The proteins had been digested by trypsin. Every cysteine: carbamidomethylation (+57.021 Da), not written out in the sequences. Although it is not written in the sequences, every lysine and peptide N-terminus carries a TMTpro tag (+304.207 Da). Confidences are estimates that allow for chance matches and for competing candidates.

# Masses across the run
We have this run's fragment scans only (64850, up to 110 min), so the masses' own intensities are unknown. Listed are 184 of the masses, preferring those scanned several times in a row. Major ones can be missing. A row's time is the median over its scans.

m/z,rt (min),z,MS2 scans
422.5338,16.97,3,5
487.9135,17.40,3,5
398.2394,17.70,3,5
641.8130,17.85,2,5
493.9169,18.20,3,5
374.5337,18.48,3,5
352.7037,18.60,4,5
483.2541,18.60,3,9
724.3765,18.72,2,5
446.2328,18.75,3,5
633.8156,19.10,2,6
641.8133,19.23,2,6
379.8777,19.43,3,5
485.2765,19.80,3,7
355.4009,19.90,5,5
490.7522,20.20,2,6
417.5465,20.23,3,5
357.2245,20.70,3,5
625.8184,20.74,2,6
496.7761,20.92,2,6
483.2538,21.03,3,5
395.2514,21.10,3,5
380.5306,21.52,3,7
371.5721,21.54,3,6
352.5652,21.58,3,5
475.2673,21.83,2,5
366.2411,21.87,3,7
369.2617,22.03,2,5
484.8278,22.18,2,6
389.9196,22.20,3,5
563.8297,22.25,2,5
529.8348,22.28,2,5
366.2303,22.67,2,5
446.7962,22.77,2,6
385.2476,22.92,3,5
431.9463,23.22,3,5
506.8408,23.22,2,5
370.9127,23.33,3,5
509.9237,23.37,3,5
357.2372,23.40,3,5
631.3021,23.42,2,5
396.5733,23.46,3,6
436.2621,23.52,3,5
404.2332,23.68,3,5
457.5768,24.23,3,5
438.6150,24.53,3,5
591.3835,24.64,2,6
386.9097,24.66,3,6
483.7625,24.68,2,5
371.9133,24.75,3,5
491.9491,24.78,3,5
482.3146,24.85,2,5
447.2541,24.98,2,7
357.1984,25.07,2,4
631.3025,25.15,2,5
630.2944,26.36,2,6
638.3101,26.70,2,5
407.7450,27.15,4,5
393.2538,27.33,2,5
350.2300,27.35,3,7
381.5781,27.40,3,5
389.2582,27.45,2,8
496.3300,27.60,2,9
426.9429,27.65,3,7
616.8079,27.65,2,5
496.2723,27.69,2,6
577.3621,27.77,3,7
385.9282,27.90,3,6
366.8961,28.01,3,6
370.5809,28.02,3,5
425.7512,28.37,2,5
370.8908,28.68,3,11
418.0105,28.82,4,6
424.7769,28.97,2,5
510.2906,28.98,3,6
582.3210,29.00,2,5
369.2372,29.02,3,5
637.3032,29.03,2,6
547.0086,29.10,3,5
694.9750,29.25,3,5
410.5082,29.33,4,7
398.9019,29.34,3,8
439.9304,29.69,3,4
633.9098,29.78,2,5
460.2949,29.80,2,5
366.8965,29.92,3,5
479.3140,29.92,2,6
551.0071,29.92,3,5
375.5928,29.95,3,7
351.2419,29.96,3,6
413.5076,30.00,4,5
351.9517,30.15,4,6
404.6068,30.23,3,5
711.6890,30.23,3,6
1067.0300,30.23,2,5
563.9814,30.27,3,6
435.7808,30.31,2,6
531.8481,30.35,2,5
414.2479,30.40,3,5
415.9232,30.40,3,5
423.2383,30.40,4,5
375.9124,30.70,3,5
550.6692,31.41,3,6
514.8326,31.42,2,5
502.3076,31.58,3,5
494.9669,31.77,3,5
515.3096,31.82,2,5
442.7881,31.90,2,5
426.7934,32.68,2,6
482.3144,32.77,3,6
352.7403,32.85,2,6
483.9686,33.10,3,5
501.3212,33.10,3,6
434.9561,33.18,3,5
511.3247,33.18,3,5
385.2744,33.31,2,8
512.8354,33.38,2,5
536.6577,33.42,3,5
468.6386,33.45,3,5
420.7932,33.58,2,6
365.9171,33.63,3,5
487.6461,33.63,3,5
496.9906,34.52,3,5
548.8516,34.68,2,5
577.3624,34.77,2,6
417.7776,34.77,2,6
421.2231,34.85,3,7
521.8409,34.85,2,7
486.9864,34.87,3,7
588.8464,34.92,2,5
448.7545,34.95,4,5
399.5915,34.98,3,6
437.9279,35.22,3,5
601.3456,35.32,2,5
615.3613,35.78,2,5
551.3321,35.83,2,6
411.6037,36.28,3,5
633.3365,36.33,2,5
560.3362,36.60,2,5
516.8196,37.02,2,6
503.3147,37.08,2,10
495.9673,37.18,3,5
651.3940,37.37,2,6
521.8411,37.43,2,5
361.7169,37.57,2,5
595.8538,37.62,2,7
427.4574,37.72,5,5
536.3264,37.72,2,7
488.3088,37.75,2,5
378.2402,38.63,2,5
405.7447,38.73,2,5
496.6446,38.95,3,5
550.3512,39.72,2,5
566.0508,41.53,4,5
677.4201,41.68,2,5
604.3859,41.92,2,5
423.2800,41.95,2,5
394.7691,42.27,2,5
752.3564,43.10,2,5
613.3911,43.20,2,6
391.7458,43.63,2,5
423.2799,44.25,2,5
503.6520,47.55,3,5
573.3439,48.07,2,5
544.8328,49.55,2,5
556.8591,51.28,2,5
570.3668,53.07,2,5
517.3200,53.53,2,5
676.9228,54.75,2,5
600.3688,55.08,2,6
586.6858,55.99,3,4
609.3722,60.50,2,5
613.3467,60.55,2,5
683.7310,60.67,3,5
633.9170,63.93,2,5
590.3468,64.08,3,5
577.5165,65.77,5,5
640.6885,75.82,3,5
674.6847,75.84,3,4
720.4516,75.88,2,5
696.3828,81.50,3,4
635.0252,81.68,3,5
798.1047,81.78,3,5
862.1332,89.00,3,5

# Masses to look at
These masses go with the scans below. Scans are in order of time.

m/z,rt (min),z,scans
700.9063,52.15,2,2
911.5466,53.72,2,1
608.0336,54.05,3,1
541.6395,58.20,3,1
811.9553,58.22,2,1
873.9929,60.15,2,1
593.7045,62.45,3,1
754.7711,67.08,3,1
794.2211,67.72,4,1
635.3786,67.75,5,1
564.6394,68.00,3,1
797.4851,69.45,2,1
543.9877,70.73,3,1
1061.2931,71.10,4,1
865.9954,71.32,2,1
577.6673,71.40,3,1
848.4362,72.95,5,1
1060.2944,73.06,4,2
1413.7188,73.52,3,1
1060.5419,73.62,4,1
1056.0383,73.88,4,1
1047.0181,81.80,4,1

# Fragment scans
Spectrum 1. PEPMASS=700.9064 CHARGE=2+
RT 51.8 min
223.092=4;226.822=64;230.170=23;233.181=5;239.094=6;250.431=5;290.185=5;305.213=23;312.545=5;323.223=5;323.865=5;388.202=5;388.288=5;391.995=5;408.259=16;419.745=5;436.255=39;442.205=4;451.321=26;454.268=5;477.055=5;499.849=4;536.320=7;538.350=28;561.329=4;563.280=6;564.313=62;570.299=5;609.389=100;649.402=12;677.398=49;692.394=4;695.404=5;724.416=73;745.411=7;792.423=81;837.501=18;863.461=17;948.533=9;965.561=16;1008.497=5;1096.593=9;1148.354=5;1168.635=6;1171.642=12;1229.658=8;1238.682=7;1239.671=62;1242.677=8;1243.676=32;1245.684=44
Fragment ions: y(1) at 451.321; y(2) at 538.350; y(3) at 609.389; y(4) at 724.416; y(5) at 837.501; y(6) at 965.561; b(1) at 436.255; b(2) at 564.313; b(3) at 677.398; b(4) at 792.423; b(5) at 863.461; y(6)-NH3 at 948.533; a(1) at 408.259; a(2) at 536.320; a(3) at 649.402; precursor-NH3(2+) at 692.394; intact tag at 305.213
Proposed sequence: MQIN(deam)ASK, 0.99

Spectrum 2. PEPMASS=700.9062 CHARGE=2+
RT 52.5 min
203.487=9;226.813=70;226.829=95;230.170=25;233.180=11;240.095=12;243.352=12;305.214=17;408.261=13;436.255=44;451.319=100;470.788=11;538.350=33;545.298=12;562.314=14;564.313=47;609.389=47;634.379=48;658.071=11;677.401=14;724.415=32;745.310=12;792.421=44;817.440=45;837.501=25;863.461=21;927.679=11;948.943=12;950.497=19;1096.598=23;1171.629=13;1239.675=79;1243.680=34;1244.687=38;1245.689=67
The same precursor as scan 1. Shared peaks include scan 1's b(3), b(4), b(5), y(1), y(2), y(3), y(4) and y(5).
Fragment ions: y(1) at 451.319; y(2) at 538.350; y(3) at 609.389; y(4) at 724.415; y(5) at 837.501; b(1) at 436.255; b(2) at 564.313; b(3) at 677.401; b(4) at 792.421; b(5) at 863.461; b(6) at 950.497; a(1) at 408.261; intact tag at 305.214
Proposed sequence: MQIN(deam)ASK, 0.99

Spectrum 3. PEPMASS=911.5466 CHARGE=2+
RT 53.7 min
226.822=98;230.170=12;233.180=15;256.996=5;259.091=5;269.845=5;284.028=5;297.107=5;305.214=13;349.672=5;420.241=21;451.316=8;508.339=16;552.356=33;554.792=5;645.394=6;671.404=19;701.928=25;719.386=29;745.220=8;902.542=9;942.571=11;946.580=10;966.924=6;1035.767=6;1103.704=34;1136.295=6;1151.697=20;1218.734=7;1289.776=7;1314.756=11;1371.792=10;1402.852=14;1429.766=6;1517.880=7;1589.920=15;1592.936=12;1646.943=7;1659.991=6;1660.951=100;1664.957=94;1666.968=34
Fragment ions: y(1) at 451.316; y(2) at 508.339; y(3) at 671.404; y(4) at 1103.704; y(4)(2+) at 552.356; y(5) at 1218.734; y(6) at 1289.776; y(6)(2+) at 645.394; y(7) at 1402.852; y(7)(2+) at 701.928; b(1) at 420.241; b(4) at 719.386; b(5) at 1151.697; b(6) at 1314.756; b(7) at 1371.792; precursor-H2O(2+) at 902.542; intact tag at 305.214
Proposed sequence: DLADKYGK, 0.99

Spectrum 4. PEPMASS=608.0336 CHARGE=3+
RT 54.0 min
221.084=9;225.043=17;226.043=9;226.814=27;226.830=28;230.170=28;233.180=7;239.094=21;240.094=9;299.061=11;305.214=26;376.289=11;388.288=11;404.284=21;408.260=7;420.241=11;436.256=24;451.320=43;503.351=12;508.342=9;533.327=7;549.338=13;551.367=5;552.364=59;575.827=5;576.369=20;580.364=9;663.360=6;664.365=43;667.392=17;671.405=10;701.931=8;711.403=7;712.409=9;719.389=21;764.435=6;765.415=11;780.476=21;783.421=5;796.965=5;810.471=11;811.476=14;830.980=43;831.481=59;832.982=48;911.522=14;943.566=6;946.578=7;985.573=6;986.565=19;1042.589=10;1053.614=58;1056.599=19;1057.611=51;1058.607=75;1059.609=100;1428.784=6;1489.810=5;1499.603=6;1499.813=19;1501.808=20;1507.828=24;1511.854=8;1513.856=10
The same neutral mass as scan 3, at another charge and at about the same time. Recurring here: that scan's b(1), b(4), y(1), y(2), y(3) and y(7)(2+).
Fragment ions: y(1) at 451.320; y(2) at 508.342; y(3) at 671.405; y(7)(2+) at 701.931; b(1) at 420.241; b(2) at 533.327; b(4) at 719.389; a(3) at 576.369; intact tag at 305.214
Proposed sequence: DLADKYGK, 0.90

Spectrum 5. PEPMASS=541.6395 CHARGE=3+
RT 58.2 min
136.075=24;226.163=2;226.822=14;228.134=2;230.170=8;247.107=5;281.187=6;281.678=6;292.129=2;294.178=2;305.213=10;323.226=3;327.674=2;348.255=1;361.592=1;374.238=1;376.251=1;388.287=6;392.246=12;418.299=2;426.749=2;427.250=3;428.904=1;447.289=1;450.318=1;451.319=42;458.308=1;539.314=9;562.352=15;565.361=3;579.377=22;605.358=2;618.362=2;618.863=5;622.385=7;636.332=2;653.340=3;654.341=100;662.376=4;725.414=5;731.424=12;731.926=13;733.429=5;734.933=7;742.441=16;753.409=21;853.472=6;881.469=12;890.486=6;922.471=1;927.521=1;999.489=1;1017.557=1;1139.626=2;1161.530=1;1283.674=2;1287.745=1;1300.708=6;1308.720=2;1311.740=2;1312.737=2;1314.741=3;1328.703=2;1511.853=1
Fragment ions: y(1) at 451.319; y(1)(2+) at 226.163; y(2) at 579.377; y(3) at 742.441; b(1) at 392.246; b(2) at 539.314; b(3) at 654.341; b(4) at 753.409; b(5) at 881.469; y(2)-NH3 at 562.352; y(2)-NH3(2+) at 281.678; y(3)-NH3 at 725.414; y(4)-NH3 at 853.472; b(3)-H2O at 636.332; int. VQ at 228.134; int. QY at 292.129; Y immonium at 136.075; intact tag at 305.213
Proposed sequence: SFDVQYQK, 0.99

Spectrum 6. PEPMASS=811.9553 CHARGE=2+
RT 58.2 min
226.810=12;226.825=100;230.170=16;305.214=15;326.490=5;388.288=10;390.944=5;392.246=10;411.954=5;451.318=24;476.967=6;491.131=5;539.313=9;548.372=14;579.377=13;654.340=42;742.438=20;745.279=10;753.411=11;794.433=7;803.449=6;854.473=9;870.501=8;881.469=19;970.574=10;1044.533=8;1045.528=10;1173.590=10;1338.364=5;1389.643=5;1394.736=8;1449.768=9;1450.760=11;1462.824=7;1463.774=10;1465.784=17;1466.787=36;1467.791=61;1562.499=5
The same neutral mass as scan 5, in a different charge state and at about the same time. Shared peaks include that scan's b(1), b(2), b(3), b(4), b(5), y(1), y(2) and y(3).
Fragment ions: y(1) at 451.318; y(2) at 579.377; y(3) at 742.438; y(4) at 870.501; b(1) at 392.246; b(2) at 539.313; b(3) at 654.340; b(4) at 753.411; b(5) at 881.469; b(6) at 1044.533; precursor-NH3(2+) at 803.449; intact tag at 305.214
Proposed sequence: SFDVQYQK, 0.99

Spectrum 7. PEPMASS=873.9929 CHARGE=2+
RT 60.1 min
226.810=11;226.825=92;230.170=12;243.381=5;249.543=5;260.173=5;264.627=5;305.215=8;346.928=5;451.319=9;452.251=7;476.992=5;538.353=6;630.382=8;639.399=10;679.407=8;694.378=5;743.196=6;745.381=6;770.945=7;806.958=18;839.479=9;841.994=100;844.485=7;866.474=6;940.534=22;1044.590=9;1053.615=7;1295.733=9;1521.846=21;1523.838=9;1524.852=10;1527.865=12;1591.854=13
Fragment ions: y(1) at 451.319; y(2) at 538.353; y(3) at 639.399; y(5) at 839.479; y(6) at 940.534; y(7) at 1053.615; y(9) at 1295.733; b(1) at 452.251; b(3) at 694.378; b(3)-CH4SO at 630.382; b(7)-CH4SO at 1044.590; precursor-CH4SO(2+) at 841.994; intact tag at 305.215
Proposed sequence: M(ox)LELTAETSK, 0.99

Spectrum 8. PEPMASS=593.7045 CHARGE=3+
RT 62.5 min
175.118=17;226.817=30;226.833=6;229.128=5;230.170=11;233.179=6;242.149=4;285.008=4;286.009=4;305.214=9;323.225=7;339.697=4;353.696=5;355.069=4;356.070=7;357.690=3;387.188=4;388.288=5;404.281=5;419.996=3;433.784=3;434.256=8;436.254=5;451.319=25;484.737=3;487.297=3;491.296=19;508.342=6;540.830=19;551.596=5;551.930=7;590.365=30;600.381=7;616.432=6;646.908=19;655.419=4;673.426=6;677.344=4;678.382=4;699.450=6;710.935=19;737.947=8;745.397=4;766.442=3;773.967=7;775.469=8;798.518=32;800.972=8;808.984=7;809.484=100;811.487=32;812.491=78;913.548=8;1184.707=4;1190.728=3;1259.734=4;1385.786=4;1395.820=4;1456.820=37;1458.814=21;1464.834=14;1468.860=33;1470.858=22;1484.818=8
Fragment ions: y(1) at 175.118; y(4) at 487.297; y(5) at 600.381; y(6) at 699.450; y(7) at 798.518; y(8) at 913.548; y(9)(2+) at 673.426; b(1) at 434.256; b(2)(2+) at 433.784; b(3)(2+) at 491.296; b(4)(2+) at 540.830; b(5)(2+) at 590.365; b(6)(2+) at 646.908; b(7)(2+) at 710.935; y(2)-NH3 at 229.128; intact tag at 305.214
Proposed sequence: EKDVVLQIAR, 0.99

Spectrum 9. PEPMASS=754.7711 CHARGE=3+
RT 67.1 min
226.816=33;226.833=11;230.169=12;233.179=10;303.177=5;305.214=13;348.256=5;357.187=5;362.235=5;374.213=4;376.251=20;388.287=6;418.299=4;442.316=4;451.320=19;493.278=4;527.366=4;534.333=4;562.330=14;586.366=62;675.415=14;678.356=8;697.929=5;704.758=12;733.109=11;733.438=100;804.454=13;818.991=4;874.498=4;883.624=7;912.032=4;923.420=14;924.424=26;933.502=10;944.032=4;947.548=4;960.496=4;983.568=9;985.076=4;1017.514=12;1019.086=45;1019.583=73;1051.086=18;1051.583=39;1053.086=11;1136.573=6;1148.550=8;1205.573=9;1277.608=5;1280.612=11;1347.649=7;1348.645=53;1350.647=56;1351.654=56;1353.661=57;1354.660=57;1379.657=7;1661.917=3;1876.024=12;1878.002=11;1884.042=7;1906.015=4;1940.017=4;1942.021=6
Fragment ions: y(1) at 451.320; y(2) at 883.624; y(2)(2+) at 442.316; y(4)(2+) at 527.366; y(10)(2+) at 944.032; b(1) at 376.251; b(2) at 562.330; b(3) at 675.415; b(4) at 804.454; b(5) at 933.502; y(10)-CH4SO(2+) at 912.032; a(1) at 348.256; a(2) at 534.333; precursor-CH4SO(3+) at 733.438; intact tag at 305.214
Proposed sequence: AWLEEEM(ox)GIKK, 0.90
Likely also present: GMGGAMDLVAGAR (2+), giving y(3) at 303.177; y(4) at 374.213; b(2) at 493.278; y(6) at 586.366; b(5) at 678.356; b(7) at 924.424; y(10) at 960.496; y(11) at 1017.514; b(9) at 1136.573; y(12) at 1148.550

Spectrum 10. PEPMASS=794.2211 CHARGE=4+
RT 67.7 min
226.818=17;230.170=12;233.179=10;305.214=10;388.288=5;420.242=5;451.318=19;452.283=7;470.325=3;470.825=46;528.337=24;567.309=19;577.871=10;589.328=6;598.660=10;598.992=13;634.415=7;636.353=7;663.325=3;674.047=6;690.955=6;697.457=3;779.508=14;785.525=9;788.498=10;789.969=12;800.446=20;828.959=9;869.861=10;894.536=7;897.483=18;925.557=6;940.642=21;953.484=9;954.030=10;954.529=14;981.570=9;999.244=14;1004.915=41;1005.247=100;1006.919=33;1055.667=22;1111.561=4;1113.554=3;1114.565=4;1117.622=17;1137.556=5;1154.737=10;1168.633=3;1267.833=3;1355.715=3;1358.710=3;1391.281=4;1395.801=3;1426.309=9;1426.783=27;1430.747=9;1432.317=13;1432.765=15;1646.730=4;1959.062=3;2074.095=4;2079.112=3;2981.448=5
Fragment ions: y(1) at 451.318; y(3) at 940.642; y(3)(2+) at 470.825; y(4) at 1055.667; y(4)(2+) at 528.337; y(5) at 1154.737; y(5)(2+) at 577.871; y(6) at 1267.833; y(6)(2+) at 634.415; y(7)(2+) at 690.955; y(16)(3+) at 869.861; b(1) at 452.283; b(2) at 567.309; b(6) at 953.484; b(9)(2+) at 800.446; b(10)(2+) at 828.959; b(11)(2+) at 897.483; b(11)(3+) at 598.660; b(12)(2+) at 954.030; b(12)(3+) at 636.353; b(13)(3+) at 674.047; b(15)(2+) at 1117.622; precursor-NH3(4+) at 789.969; intact tag at 305.214; b(11)(3+) 13C at 598.992; b(12)(2+) 13C at 954.529
Proposed sequence: FDGTVEVKDGHLIVN(deam)GKK, 0.99

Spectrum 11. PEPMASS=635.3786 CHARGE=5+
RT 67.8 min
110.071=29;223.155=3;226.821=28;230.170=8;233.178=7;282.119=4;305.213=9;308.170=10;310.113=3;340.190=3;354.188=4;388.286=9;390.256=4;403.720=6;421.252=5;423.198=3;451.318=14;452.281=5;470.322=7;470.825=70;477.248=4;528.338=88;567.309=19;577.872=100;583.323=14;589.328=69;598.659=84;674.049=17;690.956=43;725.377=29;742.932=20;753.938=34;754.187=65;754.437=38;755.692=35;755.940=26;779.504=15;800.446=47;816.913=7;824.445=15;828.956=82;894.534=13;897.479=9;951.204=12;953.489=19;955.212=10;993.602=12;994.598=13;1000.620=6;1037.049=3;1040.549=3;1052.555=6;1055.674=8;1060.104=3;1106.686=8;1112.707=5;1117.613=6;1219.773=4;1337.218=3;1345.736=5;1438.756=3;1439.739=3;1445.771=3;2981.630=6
Against scan 10, this peptide measures about 1.00 Da lighter. The peaks in common include scan 10's b(6), b(9)(2+), b(10)(2+), b(11)(2+), b(11)(3+), b(13)(3+), y(1) and y(3)(2+).
Fragment ions: y(1) at 451.318; y(3)(2+) at 470.825; b(1) at 452.281; b(2) at 567.309; b(4) at 725.377; b(5) at 824.445; b(6) at 953.489; b(7) at 1052.555; b(8)(2+) at 742.932; b(9)(2+) at 800.446; b(10)(2+) at 828.956; b(11)(2+) at 897.479; b(11)(3+) at 598.659; b(13)(3+) at 674.049; b(14)(2+) at 1060.104; int. GHL at 308.170; int. DGH at 310.113; int. GHLI at 421.252; int. DGHL at 423.198; H immonium at 110.071; intact tag at 305.213
Proposed sequence: FDGTVEVKDGHLIVNGKK, 0.90

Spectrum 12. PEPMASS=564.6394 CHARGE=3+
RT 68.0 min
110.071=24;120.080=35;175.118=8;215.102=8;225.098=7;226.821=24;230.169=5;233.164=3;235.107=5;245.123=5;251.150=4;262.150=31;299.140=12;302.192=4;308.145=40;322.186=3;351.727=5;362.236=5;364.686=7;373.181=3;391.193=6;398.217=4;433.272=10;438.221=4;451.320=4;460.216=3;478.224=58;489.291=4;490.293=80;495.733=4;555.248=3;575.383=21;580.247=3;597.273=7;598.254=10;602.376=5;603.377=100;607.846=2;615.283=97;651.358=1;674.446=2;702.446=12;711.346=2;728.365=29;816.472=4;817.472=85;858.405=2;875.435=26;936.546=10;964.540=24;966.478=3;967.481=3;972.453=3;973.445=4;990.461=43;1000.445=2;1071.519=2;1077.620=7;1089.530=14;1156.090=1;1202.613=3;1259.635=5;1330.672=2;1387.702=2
Fragment ions: y(1) at 175.118; y(2) at 262.150; y(3) at 391.193; y(4) at 478.224; y(5) at 615.283; y(5)(2+) at 308.145; y(6) at 728.365; y(6)(2+) at 364.686; y(7) at 875.435; y(7)(2+) at 438.221; y(8) at 990.461; y(8)(2+) at 495.733; y(9) at 1089.530; y(10) at 1202.613; y(11) at 1259.635; y(12) at 1330.672; b(1) at 362.236; b(2) at 433.272; b(3) at 490.293; b(4) at 603.377; b(5) at 702.446; b(6) at 817.472; b(7) at 964.540; b(8) at 1077.620; b(9)(2+) at 607.846; b(10)(2+) at 651.358; y(2)-NH3 at 245.123; y(3)-H2O at 373.181; y(4)-H2O at 460.216; y(5)-H2O at 597.273; y(5)-NH3 at 598.254; y(5)-H2O(2+) at 299.140; y(6)-NH3 at 711.346; y(7)-NH3 at 858.405; y(8)-H2O at 972.453; y(9)-H2O at 1071.519; a(4) at 575.383; a(5) at 674.446; a(7) at 936.546; int. VD at 215.102; int. HS at 225.098; int. IH at 251.150; int. FIH at 398.217; H immonium at 110.071; F immonium at 120.080
Proposed sequence: GAGLVDFIHSESR, 0.99

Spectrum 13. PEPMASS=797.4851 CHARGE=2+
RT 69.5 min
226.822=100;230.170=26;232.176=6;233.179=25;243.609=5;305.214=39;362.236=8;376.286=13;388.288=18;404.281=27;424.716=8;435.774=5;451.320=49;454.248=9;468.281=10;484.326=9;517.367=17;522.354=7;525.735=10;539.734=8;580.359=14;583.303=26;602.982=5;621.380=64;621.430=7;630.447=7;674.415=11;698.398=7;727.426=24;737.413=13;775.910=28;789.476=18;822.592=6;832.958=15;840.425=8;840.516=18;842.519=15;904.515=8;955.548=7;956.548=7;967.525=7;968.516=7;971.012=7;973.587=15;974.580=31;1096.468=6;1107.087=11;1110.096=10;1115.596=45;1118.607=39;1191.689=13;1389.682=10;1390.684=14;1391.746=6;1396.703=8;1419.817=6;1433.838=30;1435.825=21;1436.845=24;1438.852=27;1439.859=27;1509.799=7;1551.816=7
Fragment ions: y(4) at 484.326; y(5) at 621.380; b(1) at 404.281; b(2) at 517.367; b(3) at 630.447; b(6) at 973.587; a(1) at 376.286; intact tag at 305.214
Proposed sequence: VLIIDDHPIVR, 0.90

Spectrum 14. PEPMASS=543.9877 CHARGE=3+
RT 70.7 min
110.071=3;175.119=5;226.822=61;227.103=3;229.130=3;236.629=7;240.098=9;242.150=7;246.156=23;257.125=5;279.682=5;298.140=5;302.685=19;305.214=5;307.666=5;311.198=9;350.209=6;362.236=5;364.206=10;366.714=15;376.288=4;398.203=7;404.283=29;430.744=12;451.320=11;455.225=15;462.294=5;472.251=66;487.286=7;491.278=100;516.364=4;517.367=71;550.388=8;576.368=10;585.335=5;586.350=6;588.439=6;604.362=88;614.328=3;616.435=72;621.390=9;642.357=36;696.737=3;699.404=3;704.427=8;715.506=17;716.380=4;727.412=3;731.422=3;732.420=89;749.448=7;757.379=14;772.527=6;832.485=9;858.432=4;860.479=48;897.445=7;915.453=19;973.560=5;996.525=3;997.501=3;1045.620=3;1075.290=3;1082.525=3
Fragment ions: y(1) at 175.119; y(2) at 246.156; y(4) at 472.251; y(4)(2+) at 236.629; y(5) at 585.335; y(6) at 642.357; y(7) at 757.379; y(8) at 858.432; y(9) at 915.453; b(1) at 404.283; b(2) at 517.367; b(3) at 616.435; b(4) at 715.506; b(5) at 772.527; b(8) at 1045.620; y(2)-NH3 at 229.130; y(4)-NH3 at 455.225; y(9)-H2O at 897.445; y(10)-NH3 at 997.501; a(1) at 376.288; a(3) at 588.439; int. PE at 227.103; int. PEA at 298.140; intact tag at 305.214
Proposed sequence: VLVVGTDGIPEAR, 0.99

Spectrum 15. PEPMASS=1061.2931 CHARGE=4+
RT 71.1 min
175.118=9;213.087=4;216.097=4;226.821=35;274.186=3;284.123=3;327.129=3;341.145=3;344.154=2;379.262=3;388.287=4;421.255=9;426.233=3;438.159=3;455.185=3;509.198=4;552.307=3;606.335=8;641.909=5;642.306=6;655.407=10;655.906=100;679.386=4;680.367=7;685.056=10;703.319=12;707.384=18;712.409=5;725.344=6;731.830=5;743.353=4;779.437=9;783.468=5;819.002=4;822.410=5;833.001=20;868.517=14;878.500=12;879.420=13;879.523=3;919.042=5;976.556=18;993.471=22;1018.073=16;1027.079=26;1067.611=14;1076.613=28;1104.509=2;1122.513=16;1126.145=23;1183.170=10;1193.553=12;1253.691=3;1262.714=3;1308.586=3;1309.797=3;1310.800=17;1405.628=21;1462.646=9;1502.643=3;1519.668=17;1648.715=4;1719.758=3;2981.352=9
Fragment ions: y(1) at 175.118; y(2) at 274.186; y(3) at 421.255; y(5) at 606.335; y(6) at 707.384; y(7) at 822.410; y(9) at 993.471; y(10) at 1122.513; y(11) at 1193.553; y(12) at 1308.586; y(13) at 1405.628; y(13)(2+) at 703.319; y(14) at 1462.646; y(14)(2+) at 731.830; y(15) at 1519.668; y(16) at 1648.715; y(17) at 1719.758; b(2) at 552.307; b(3) at 680.367; b(4) at 779.437; b(5) at 878.500; b(6) at 1310.800; b(6)(2+) at 655.906; b(9)(2+) at 783.468; b(10)(2+) at 833.001; b(11)(2+) at 868.517; b(12)(2+) at 919.042; b(13)(2+) at 976.556; b(14)(2+) at 1027.079; b(15)(2+) at 1076.613; b(16)(2+) at 1126.145; b(17)(2+) at 1183.170; y(10)-H2O at 1104.509; y(15)-NH3 at 1502.643; b(14)-H2O(2+) at 1018.073; b(15)-H2O(2+) at 1067.611; b(19)-NH3(2+) at 1253.691; int. PD at 213.087; int. NT at 216.097; int. PDA at 284.123; int. GGPD at 327.129; int. EGGP at 341.145; int. NTGA at 344.154; int. PGTVA at 426.233
Proposed sequence: GW(kyn)QVVKPGTVATDTVVNTGAEGGPDAENGDTGQFVR, 0.90

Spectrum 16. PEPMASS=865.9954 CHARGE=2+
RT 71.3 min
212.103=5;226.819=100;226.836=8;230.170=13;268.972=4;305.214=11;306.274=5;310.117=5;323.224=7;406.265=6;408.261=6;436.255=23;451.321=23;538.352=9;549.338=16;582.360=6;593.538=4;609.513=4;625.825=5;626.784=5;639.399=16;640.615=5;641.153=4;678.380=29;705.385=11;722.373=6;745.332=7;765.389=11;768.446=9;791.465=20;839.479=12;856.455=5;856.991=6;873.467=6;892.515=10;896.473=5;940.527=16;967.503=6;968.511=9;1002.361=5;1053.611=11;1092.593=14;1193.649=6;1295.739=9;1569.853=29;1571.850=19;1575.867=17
Relative to scan 7, the neutral mass is about 15.99 Da lighter. The peaks in common include that scan's y(1), y(2), y(3), y(5), y(6), y(7) and y(9). Shifted by that mass: that scan's b(1) to 436.255, b(3) to 678.380.
Fragment ions: y(1) at 451.321; y(2) at 538.352; y(3) at 639.399; y(4) at 768.446; y(5) at 839.479; y(6) at 940.527; y(7) at 1053.611; y(9) at 1295.739; b(1) at 436.255; b(2) at 549.338; b(3) at 678.380; b(4) at 791.465; b(5) at 892.515; b(7) at 1092.593; b(8) at 1193.649; a(1) at 408.261; precursor-H2O(2+) at 856.991; intact tag at 305.214
Proposed sequence: MLELTAETSK, 0.99

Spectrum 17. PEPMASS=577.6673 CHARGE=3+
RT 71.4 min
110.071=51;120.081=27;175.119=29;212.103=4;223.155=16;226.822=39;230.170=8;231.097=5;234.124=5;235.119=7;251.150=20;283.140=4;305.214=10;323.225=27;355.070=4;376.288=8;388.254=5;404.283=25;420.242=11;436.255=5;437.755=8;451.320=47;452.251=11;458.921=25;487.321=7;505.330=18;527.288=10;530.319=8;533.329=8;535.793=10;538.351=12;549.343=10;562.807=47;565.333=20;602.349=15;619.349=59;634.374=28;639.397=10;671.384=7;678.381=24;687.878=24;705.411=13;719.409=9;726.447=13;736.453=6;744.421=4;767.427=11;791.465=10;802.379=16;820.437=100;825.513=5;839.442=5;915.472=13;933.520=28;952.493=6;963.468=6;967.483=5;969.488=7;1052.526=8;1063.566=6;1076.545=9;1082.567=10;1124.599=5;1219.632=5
The same neutral mass as scan 16, at another charge and at about the same time. The peaks in common include scan 16's b(1), b(2), b(3), b(4), y(1), y(2) and y(3).
Fragment ions: y(1) at 451.320; y(2) at 538.351; y(3) at 639.397; y(5)(2+) at 420.242; b(1) at 436.255; b(2) at 549.343; b(3) at 678.381; b(4) at 791.465; intact tag at 305.214
Proposed sequence: MLELTAETSK, 0.90

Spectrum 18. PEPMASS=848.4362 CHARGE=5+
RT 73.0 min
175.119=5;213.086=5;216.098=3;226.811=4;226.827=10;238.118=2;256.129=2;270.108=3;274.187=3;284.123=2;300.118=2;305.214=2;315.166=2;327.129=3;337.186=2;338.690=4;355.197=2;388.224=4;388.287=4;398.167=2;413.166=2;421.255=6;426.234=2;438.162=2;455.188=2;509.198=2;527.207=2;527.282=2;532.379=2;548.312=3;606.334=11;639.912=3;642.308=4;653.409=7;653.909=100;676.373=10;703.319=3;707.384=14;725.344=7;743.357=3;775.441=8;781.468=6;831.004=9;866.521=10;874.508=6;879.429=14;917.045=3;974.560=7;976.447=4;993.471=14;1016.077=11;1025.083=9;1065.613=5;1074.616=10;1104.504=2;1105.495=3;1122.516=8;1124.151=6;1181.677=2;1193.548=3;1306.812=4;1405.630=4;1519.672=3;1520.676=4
Compared with scan 15, the neutral mass is about 4.00 Da lighter. The peaks in common include that scan's y(5), y(6), y(9), y(10), y(11), y(13), y(13)(2+) and y(15). Shifted by that mass: scan 15's b(2) to 548.312, b(3) to 676.373, b(4) to 775.441, b(5) to 874.508, b(6) to 1306.812.
Fragment ions: y(1) at 175.119; y(2) at 274.187; y(3) at 421.255; y(5) at 606.334; y(6) at 707.384; y(8) at 879.429; y(9) at 993.471; y(10) at 1122.516; y(11) at 1193.548; y(13) at 1405.630; y(13)(2+) at 703.319; y(15) at 1519.672; b(2) at 548.312; b(3) at 676.373; b(4) at 775.441; b(5) at 874.508; b(6) at 1306.812; b(6)(2+) at 653.909; b(9)(2+) at 781.468; b(10)(2+) at 831.004; b(11)(2+) at 866.521; b(12)(2+) at 917.045; b(13)(2+) at 974.560; b(14)(2+) at 1025.083; b(15)(2+) at 1074.616; b(16)(2+) at 1124.151; y(9)-NH3 at 976.447; y(10)-H2O at 1104.504; y(10)-NH3 at 1105.495; b(14)-H2O(2+) at 1016.077; b(15)-H2O(2+) at 1065.613; int. PD at 213.086; int. NT at 216.098; int. PGT-H2O at 238.118; int. PGT at 256.129; int. GPD at 270.108; int. PDA at 284.123; int. VNT at 315.166; int. GGPD at 327.129; int. PGTV at 355.197; int. PDAE at 413.166; int. PGTVA at 426.234; int. PDAEN at 527.207; int. PGTVAT at 527.282; int. VK at 532.379; intact tag at 305.214; y(15) 13C at 1520.676
Proposed sequence: GWQVVKPGTVATDTVVNTGAEGGPDAENGDTGQFVR, 0.99

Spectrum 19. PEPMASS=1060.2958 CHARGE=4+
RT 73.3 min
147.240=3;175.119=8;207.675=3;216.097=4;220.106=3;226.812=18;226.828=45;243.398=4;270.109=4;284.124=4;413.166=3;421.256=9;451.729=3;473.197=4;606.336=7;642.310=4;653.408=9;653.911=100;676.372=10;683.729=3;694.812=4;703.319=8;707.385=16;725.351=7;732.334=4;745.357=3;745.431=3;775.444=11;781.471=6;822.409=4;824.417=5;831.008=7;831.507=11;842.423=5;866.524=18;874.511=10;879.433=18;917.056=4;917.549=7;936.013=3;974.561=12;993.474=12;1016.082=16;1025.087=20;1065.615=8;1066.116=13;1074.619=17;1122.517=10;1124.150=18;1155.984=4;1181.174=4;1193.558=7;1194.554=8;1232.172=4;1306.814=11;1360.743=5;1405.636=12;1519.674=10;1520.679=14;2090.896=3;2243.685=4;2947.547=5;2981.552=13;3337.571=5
Same neutral mass as scan 18, in a different charge state and at about the same time. Shared peaks include scan 18's y(6), y(8), y(9), y(10), y(11), y(13), y(13)(2+) and y(15).
Fragment ions: y(1) at 175.119; y(3) at 421.256; y(5) at 606.336; y(6) at 707.385; y(7) at 822.409; y(8) at 879.433; y(9) at 993.474; y(10) at 1122.517; y(11) at 1193.558; y(13) at 1405.636; y(13)(2+) at 703.319; y(15) at 1519.674; b(3) at 676.372; b(4) at 775.444; b(5) at 874.511; b(6) at 1306.814; b(6)(2+) at 653.911; b(9)(2+) at 781.471; b(10)(2+) at 831.008; b(11)(2+) at 866.524; b(12)(2+) at 917.056; b(13)(2+) at 974.561; b(14)(2+) at 1025.087; b(15)(2+) at 1074.619; b(16)(2+) at 1124.150; b(17)(2+) at 1181.174; y(13)-NH3(2+) at 694.812; b(14)-H2O(2+) at 1016.082; b(15)-H2O(2+) at 1065.615; b(15)-NH3(2+) at 1066.116; int. NT at 216.097; int. GPD at 270.109; int. PDA at 284.124; int. PDAE at 413.166; b(10)(2+) 13C at 831.507; b(12)(2+) 13C at 917.549; y(11) 13C at 1194.554; y(15) 13C at 1520.679
Proposed sequence: GWQVVKPGTVATDTVVNTGAEGGPDAENGDTGQFVR, 0.99

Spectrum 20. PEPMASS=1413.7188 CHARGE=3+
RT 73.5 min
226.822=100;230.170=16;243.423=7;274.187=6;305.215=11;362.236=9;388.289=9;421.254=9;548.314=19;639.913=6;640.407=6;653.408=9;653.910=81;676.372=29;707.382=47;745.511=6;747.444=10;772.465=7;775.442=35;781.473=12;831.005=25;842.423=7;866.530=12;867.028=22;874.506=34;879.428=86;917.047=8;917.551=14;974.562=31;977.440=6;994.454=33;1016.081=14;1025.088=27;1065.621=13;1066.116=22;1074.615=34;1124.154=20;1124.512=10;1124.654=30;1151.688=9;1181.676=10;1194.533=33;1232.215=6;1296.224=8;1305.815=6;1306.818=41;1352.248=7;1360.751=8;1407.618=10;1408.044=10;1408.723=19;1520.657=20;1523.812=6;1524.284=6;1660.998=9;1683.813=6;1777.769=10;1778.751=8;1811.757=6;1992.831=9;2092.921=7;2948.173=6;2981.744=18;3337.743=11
Relative to scan 19, this peptide measures about 0.98 Da heavier. The peaks in common include scan 19's b(12)(2+), b(13)(2+), b(14)(2+), b(15)(2+), b(16)(2+), y(3), y(6) and y(8). Shifted by that mass: that scan's y(9) to 994.454, y(11) to 1194.533, y(15) to 1520.657.
Fragment ions: y(2) at 274.187; y(3) at 421.254; y(6) at 707.382; y(8) at 879.428; y(9) at 994.454; y(11) at 1194.533; y(15) at 1520.657; y(18) at 1777.769; y(20) at 1992.831; b(1) at 362.236; b(2) at 548.314; b(3) at 676.372; b(4) at 775.442; b(5) at 874.506; b(6) at 1306.818; b(6)(2+) at 653.910; b(9)(2+) at 781.473; b(10) at 1660.998; b(10)(2+) at 831.005; b(11)(2+) at 866.530; b(12)(2+) at 917.047; b(13)(2+) at 974.562; b(14)(2+) at 1025.088; b(15)(2+) at 1074.615; b(16)(2+) at 1124.154; y(9)-NH3 at 977.440; b(9)-H2O(2+) at 772.465; b(14)-H2O(2+) at 1016.081; b(15)-H2O(2+) at 1065.621; b(15)-NH3(2+) at 1066.116; a(4) at 747.444; precursor-NH3(3+) at 1408.044; intact tag at 305.215; b(11)(2+) 13C at 867.028; b(12)(2+) 13C at 917.551; b(16)(2+) 13C at 1124.654
Proposed sequence: GWQVVKPGTVATDTVVNTGAEGGPDAEN(deam)GDTGQFVR, 0.99

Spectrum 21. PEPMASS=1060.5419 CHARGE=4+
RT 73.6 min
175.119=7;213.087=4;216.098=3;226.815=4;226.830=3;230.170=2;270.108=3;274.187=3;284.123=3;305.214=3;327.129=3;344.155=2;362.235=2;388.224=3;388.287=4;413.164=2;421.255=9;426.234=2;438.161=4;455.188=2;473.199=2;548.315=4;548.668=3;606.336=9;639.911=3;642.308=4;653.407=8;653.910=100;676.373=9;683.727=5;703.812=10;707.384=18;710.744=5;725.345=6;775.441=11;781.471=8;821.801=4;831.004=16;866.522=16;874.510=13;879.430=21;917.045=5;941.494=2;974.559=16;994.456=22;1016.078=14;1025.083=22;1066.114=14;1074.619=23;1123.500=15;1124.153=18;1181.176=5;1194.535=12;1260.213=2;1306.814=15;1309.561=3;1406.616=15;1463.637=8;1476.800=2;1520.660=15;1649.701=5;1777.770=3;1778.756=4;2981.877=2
The same neutral mass as scan 20, in a different charge state and at about the same time. Recurring here: scan 20's y(2), y(3), y(6), y(8), y(9), y(11), y(15) and y(18).
Fragment ions: y(1) at 175.119; y(2) at 274.187; y(3) at 421.255; y(5) at 606.336; y(6) at 707.384; y(8) at 879.430; y(9) at 994.456; y(10) at 1123.500; y(11) at 1194.535; y(12) at 1309.561; y(13) at 1406.616; y(13)(2+) at 703.812; y(14) at 1463.637; y(15) at 1520.660; y(16) at 1649.701; y(18) at 1777.770; b(1) at 362.235; b(2) at 548.315; b(3) at 676.373; b(4) at 775.441; b(5) at 874.510; b(6) at 1306.814; b(6)(2+) at 653.910; b(9)(2+) at 781.471; b(10)(2+) at 831.004; b(11)(2+) at 866.522; b(12)(2+) at 917.045; b(13)(2+) at 974.559; b(14)(2+) at 1025.083; b(15)(2+) at 1074.619; b(16)(2+) at 1124.153; b(17)(2+) at 1181.176; b(19)(2+) at 1260.213; b(14)-H2O(2+) at 1016.078; b(15)-NH3(2+) at 1066.114; int. PD at 213.087; int. NT at 216.098; int. GPD at 270.108; int. PDA at 284.123; int. GGPD at 327.129; int. NTGA at 344.155; int. PDAE at 413.164; int. PGTVA at 426.234; intact tag at 305.214
Proposed sequence: GWQVVKPGTVATDTVVNTGAEGGPDAEN(deam)GDTGQFVR, 0.99

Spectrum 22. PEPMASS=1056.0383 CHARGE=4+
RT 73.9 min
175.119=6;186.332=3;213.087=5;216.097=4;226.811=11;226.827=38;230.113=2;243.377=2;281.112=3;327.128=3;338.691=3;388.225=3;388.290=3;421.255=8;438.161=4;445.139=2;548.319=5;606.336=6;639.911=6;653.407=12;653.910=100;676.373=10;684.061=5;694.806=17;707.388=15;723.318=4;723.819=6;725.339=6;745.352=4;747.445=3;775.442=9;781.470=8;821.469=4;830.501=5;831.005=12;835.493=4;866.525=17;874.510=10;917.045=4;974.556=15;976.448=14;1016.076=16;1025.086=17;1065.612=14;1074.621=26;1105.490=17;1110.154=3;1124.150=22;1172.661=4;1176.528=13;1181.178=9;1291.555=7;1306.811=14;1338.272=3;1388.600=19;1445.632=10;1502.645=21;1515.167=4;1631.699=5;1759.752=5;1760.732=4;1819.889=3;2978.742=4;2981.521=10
Against scan 18, this peptide measures about 17.02 Da lighter. Shared peaks include that scan's b(13)(2+), b(14)(2+), b(15)(2+), b(16)(2+), y(1), y(3), y(5) and y(6). Shifted by that mass, divided by the ion's charge: that scan's y(9) to 976.448, y(10) to 1105.490, y(11) to 1176.528, y(13) to 1388.600, y(13)(2+) to 694.806.
Fragment ions: y(1) at 175.119; y(3) at 421.255; y(5) at 606.336; y(6) at 707.388; y(9) at 976.448; y(10) at 1105.490; y(11) at 1176.528; y(12) at 1291.555; y(13) at 1388.600; y(13)(2+) at 694.806; y(14) at 1445.632; y(14)(2+) at 723.318; y(15) at 1502.645; y(16) at 1631.699; y(18) at 1759.752; b(2) at 548.319; b(3) at 676.373; b(4) at 775.442; b(5) at 874.510; b(6) at 1306.811; b(6)(2+) at 653.910; b(9)(2+) at 781.470; b(10)(2+) at 831.005; b(11)(2+) at 866.525; b(12)(2+) at 917.045; b(13)(2+) at 974.556; b(14)(2+) at 1025.086; b(15)(2+) at 1074.621; b(16)(2+) at 1124.150; b(17)(2+) at 1181.178; b(14)-H2O(2+) at 1016.076; b(15)-H2O(2+) at 1065.612; b(17)-NH3(2+) at 1172.661; a(4) at 747.445; int. PD at 213.087; int. NT at 216.097; int. TGA at 230.113; int. GGPD at 327.128; y(14)(2+) 13C at 723.819
Proposed sequence: GWQVVKPGTVATDTVVNTGAEGGPDAEN(-nh3)GDTGQFVR, 0.70

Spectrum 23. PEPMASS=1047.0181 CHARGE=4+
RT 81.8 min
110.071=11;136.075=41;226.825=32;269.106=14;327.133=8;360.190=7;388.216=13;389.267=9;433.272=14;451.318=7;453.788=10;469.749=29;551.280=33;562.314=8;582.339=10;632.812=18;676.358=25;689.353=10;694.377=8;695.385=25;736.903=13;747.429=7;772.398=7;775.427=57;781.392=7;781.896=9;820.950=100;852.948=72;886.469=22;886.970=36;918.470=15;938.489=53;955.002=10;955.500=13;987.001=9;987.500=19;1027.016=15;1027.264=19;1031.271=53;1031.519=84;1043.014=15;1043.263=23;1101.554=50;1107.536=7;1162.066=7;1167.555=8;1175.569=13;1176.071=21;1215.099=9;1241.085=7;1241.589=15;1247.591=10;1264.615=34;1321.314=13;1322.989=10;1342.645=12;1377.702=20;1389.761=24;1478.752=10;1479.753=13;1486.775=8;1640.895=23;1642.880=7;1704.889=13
Fragment ions: y(1) at 451.318; y(4)(2+) at 389.267; y(5)(2+) at 453.788; y(8)(2+) at 582.339; y(10) at 1389.761; y(10)(2+) at 695.385; y(13) at 1704.889; y(13)(2+) at 852.948; y(14)(2+) at 918.470; y(15)(2+) at 987.001; b(1) at 433.272; b(2) at 562.314; b(3) at 676.358; b(4) at 775.427; b(5) at 938.489; b(6) at 1101.554; b(7) at 1264.615; b(8) at 1377.702; b(9) at 1478.752; b(16)(2+) at 1175.569; b(17)(2+) at 1241.085; y(13)-CH4SO at 1640.895; y(13)-CH4SO(2+) at 820.950; y(14)-CH4SO(2+) at 886.469; y(15)-CH4SO(2+) at 955.002; b(7)-NH3 at 1247.591; a(4) at 747.429; int. HM at 269.106; int. YY at 327.133; H immonium at 110.071; Y immonium at 136.075; y(14)-CH4SO(2+) 13C at 886.970; y(15)-CH4SO(2+) 13C at 955.500; y(15)(2+) 13C at 987.500; b(16)(2+) 13C at 1176.071; b(17)(2+) 13C at 1241.589; b(9) 13C at 1479.753
Proposed sequence: QENVYYYITTLNENYHMPAM(ox)PEGAEEGIRK, 0.99

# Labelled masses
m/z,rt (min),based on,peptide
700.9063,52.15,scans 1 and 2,MQIN(deam)ASK
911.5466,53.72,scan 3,DLADKYGK
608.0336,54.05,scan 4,DLADKYGK
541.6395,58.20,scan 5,SFDVQYQK
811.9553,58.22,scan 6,SFDVQYQK
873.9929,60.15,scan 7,M(ox)LELTAETSK
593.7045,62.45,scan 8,EKDVVLQIAR
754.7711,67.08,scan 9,AWLEEEM(ox)GIKK
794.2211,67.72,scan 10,FDGTVEVKDGHLIVN(deam)GKK
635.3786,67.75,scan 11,FDGTVEVKDGHLIVNGKK
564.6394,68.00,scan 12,GAGLVDFIHSESR
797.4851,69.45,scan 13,VLIIDDHPIVR
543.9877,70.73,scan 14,VLVVGTDGIPEAR
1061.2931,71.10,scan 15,GW(kyn)QVVKPGTVATDTVVNTGAEGGPDAENGDTGQFVR
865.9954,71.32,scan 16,MLELTAETSK
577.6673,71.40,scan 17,MLELTAETSK
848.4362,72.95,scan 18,GWQVVKPGTVATDTVVNTGAEGGPDAENGDTGQFVR
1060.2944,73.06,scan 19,GWQVVKPGTVATDTVVNTGAEGGPDAENGDTGQFVR
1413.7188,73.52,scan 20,GWQVVKPGTVATDTVVNTGAEGGPDAEN(deam)GDTGQFVR
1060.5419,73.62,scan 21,GWQVVKPGTVATDTVVNTGAEGGPDAEN(deam)GDTGQFVR
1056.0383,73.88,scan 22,GWQVVKPGTVATDTVVNTGAEGGPDAEN(-nh3)GDTGQFVR (uncertain)
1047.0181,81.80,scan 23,QENVYYYITTLNENYHMPAM(ox)PEGAEEGIRK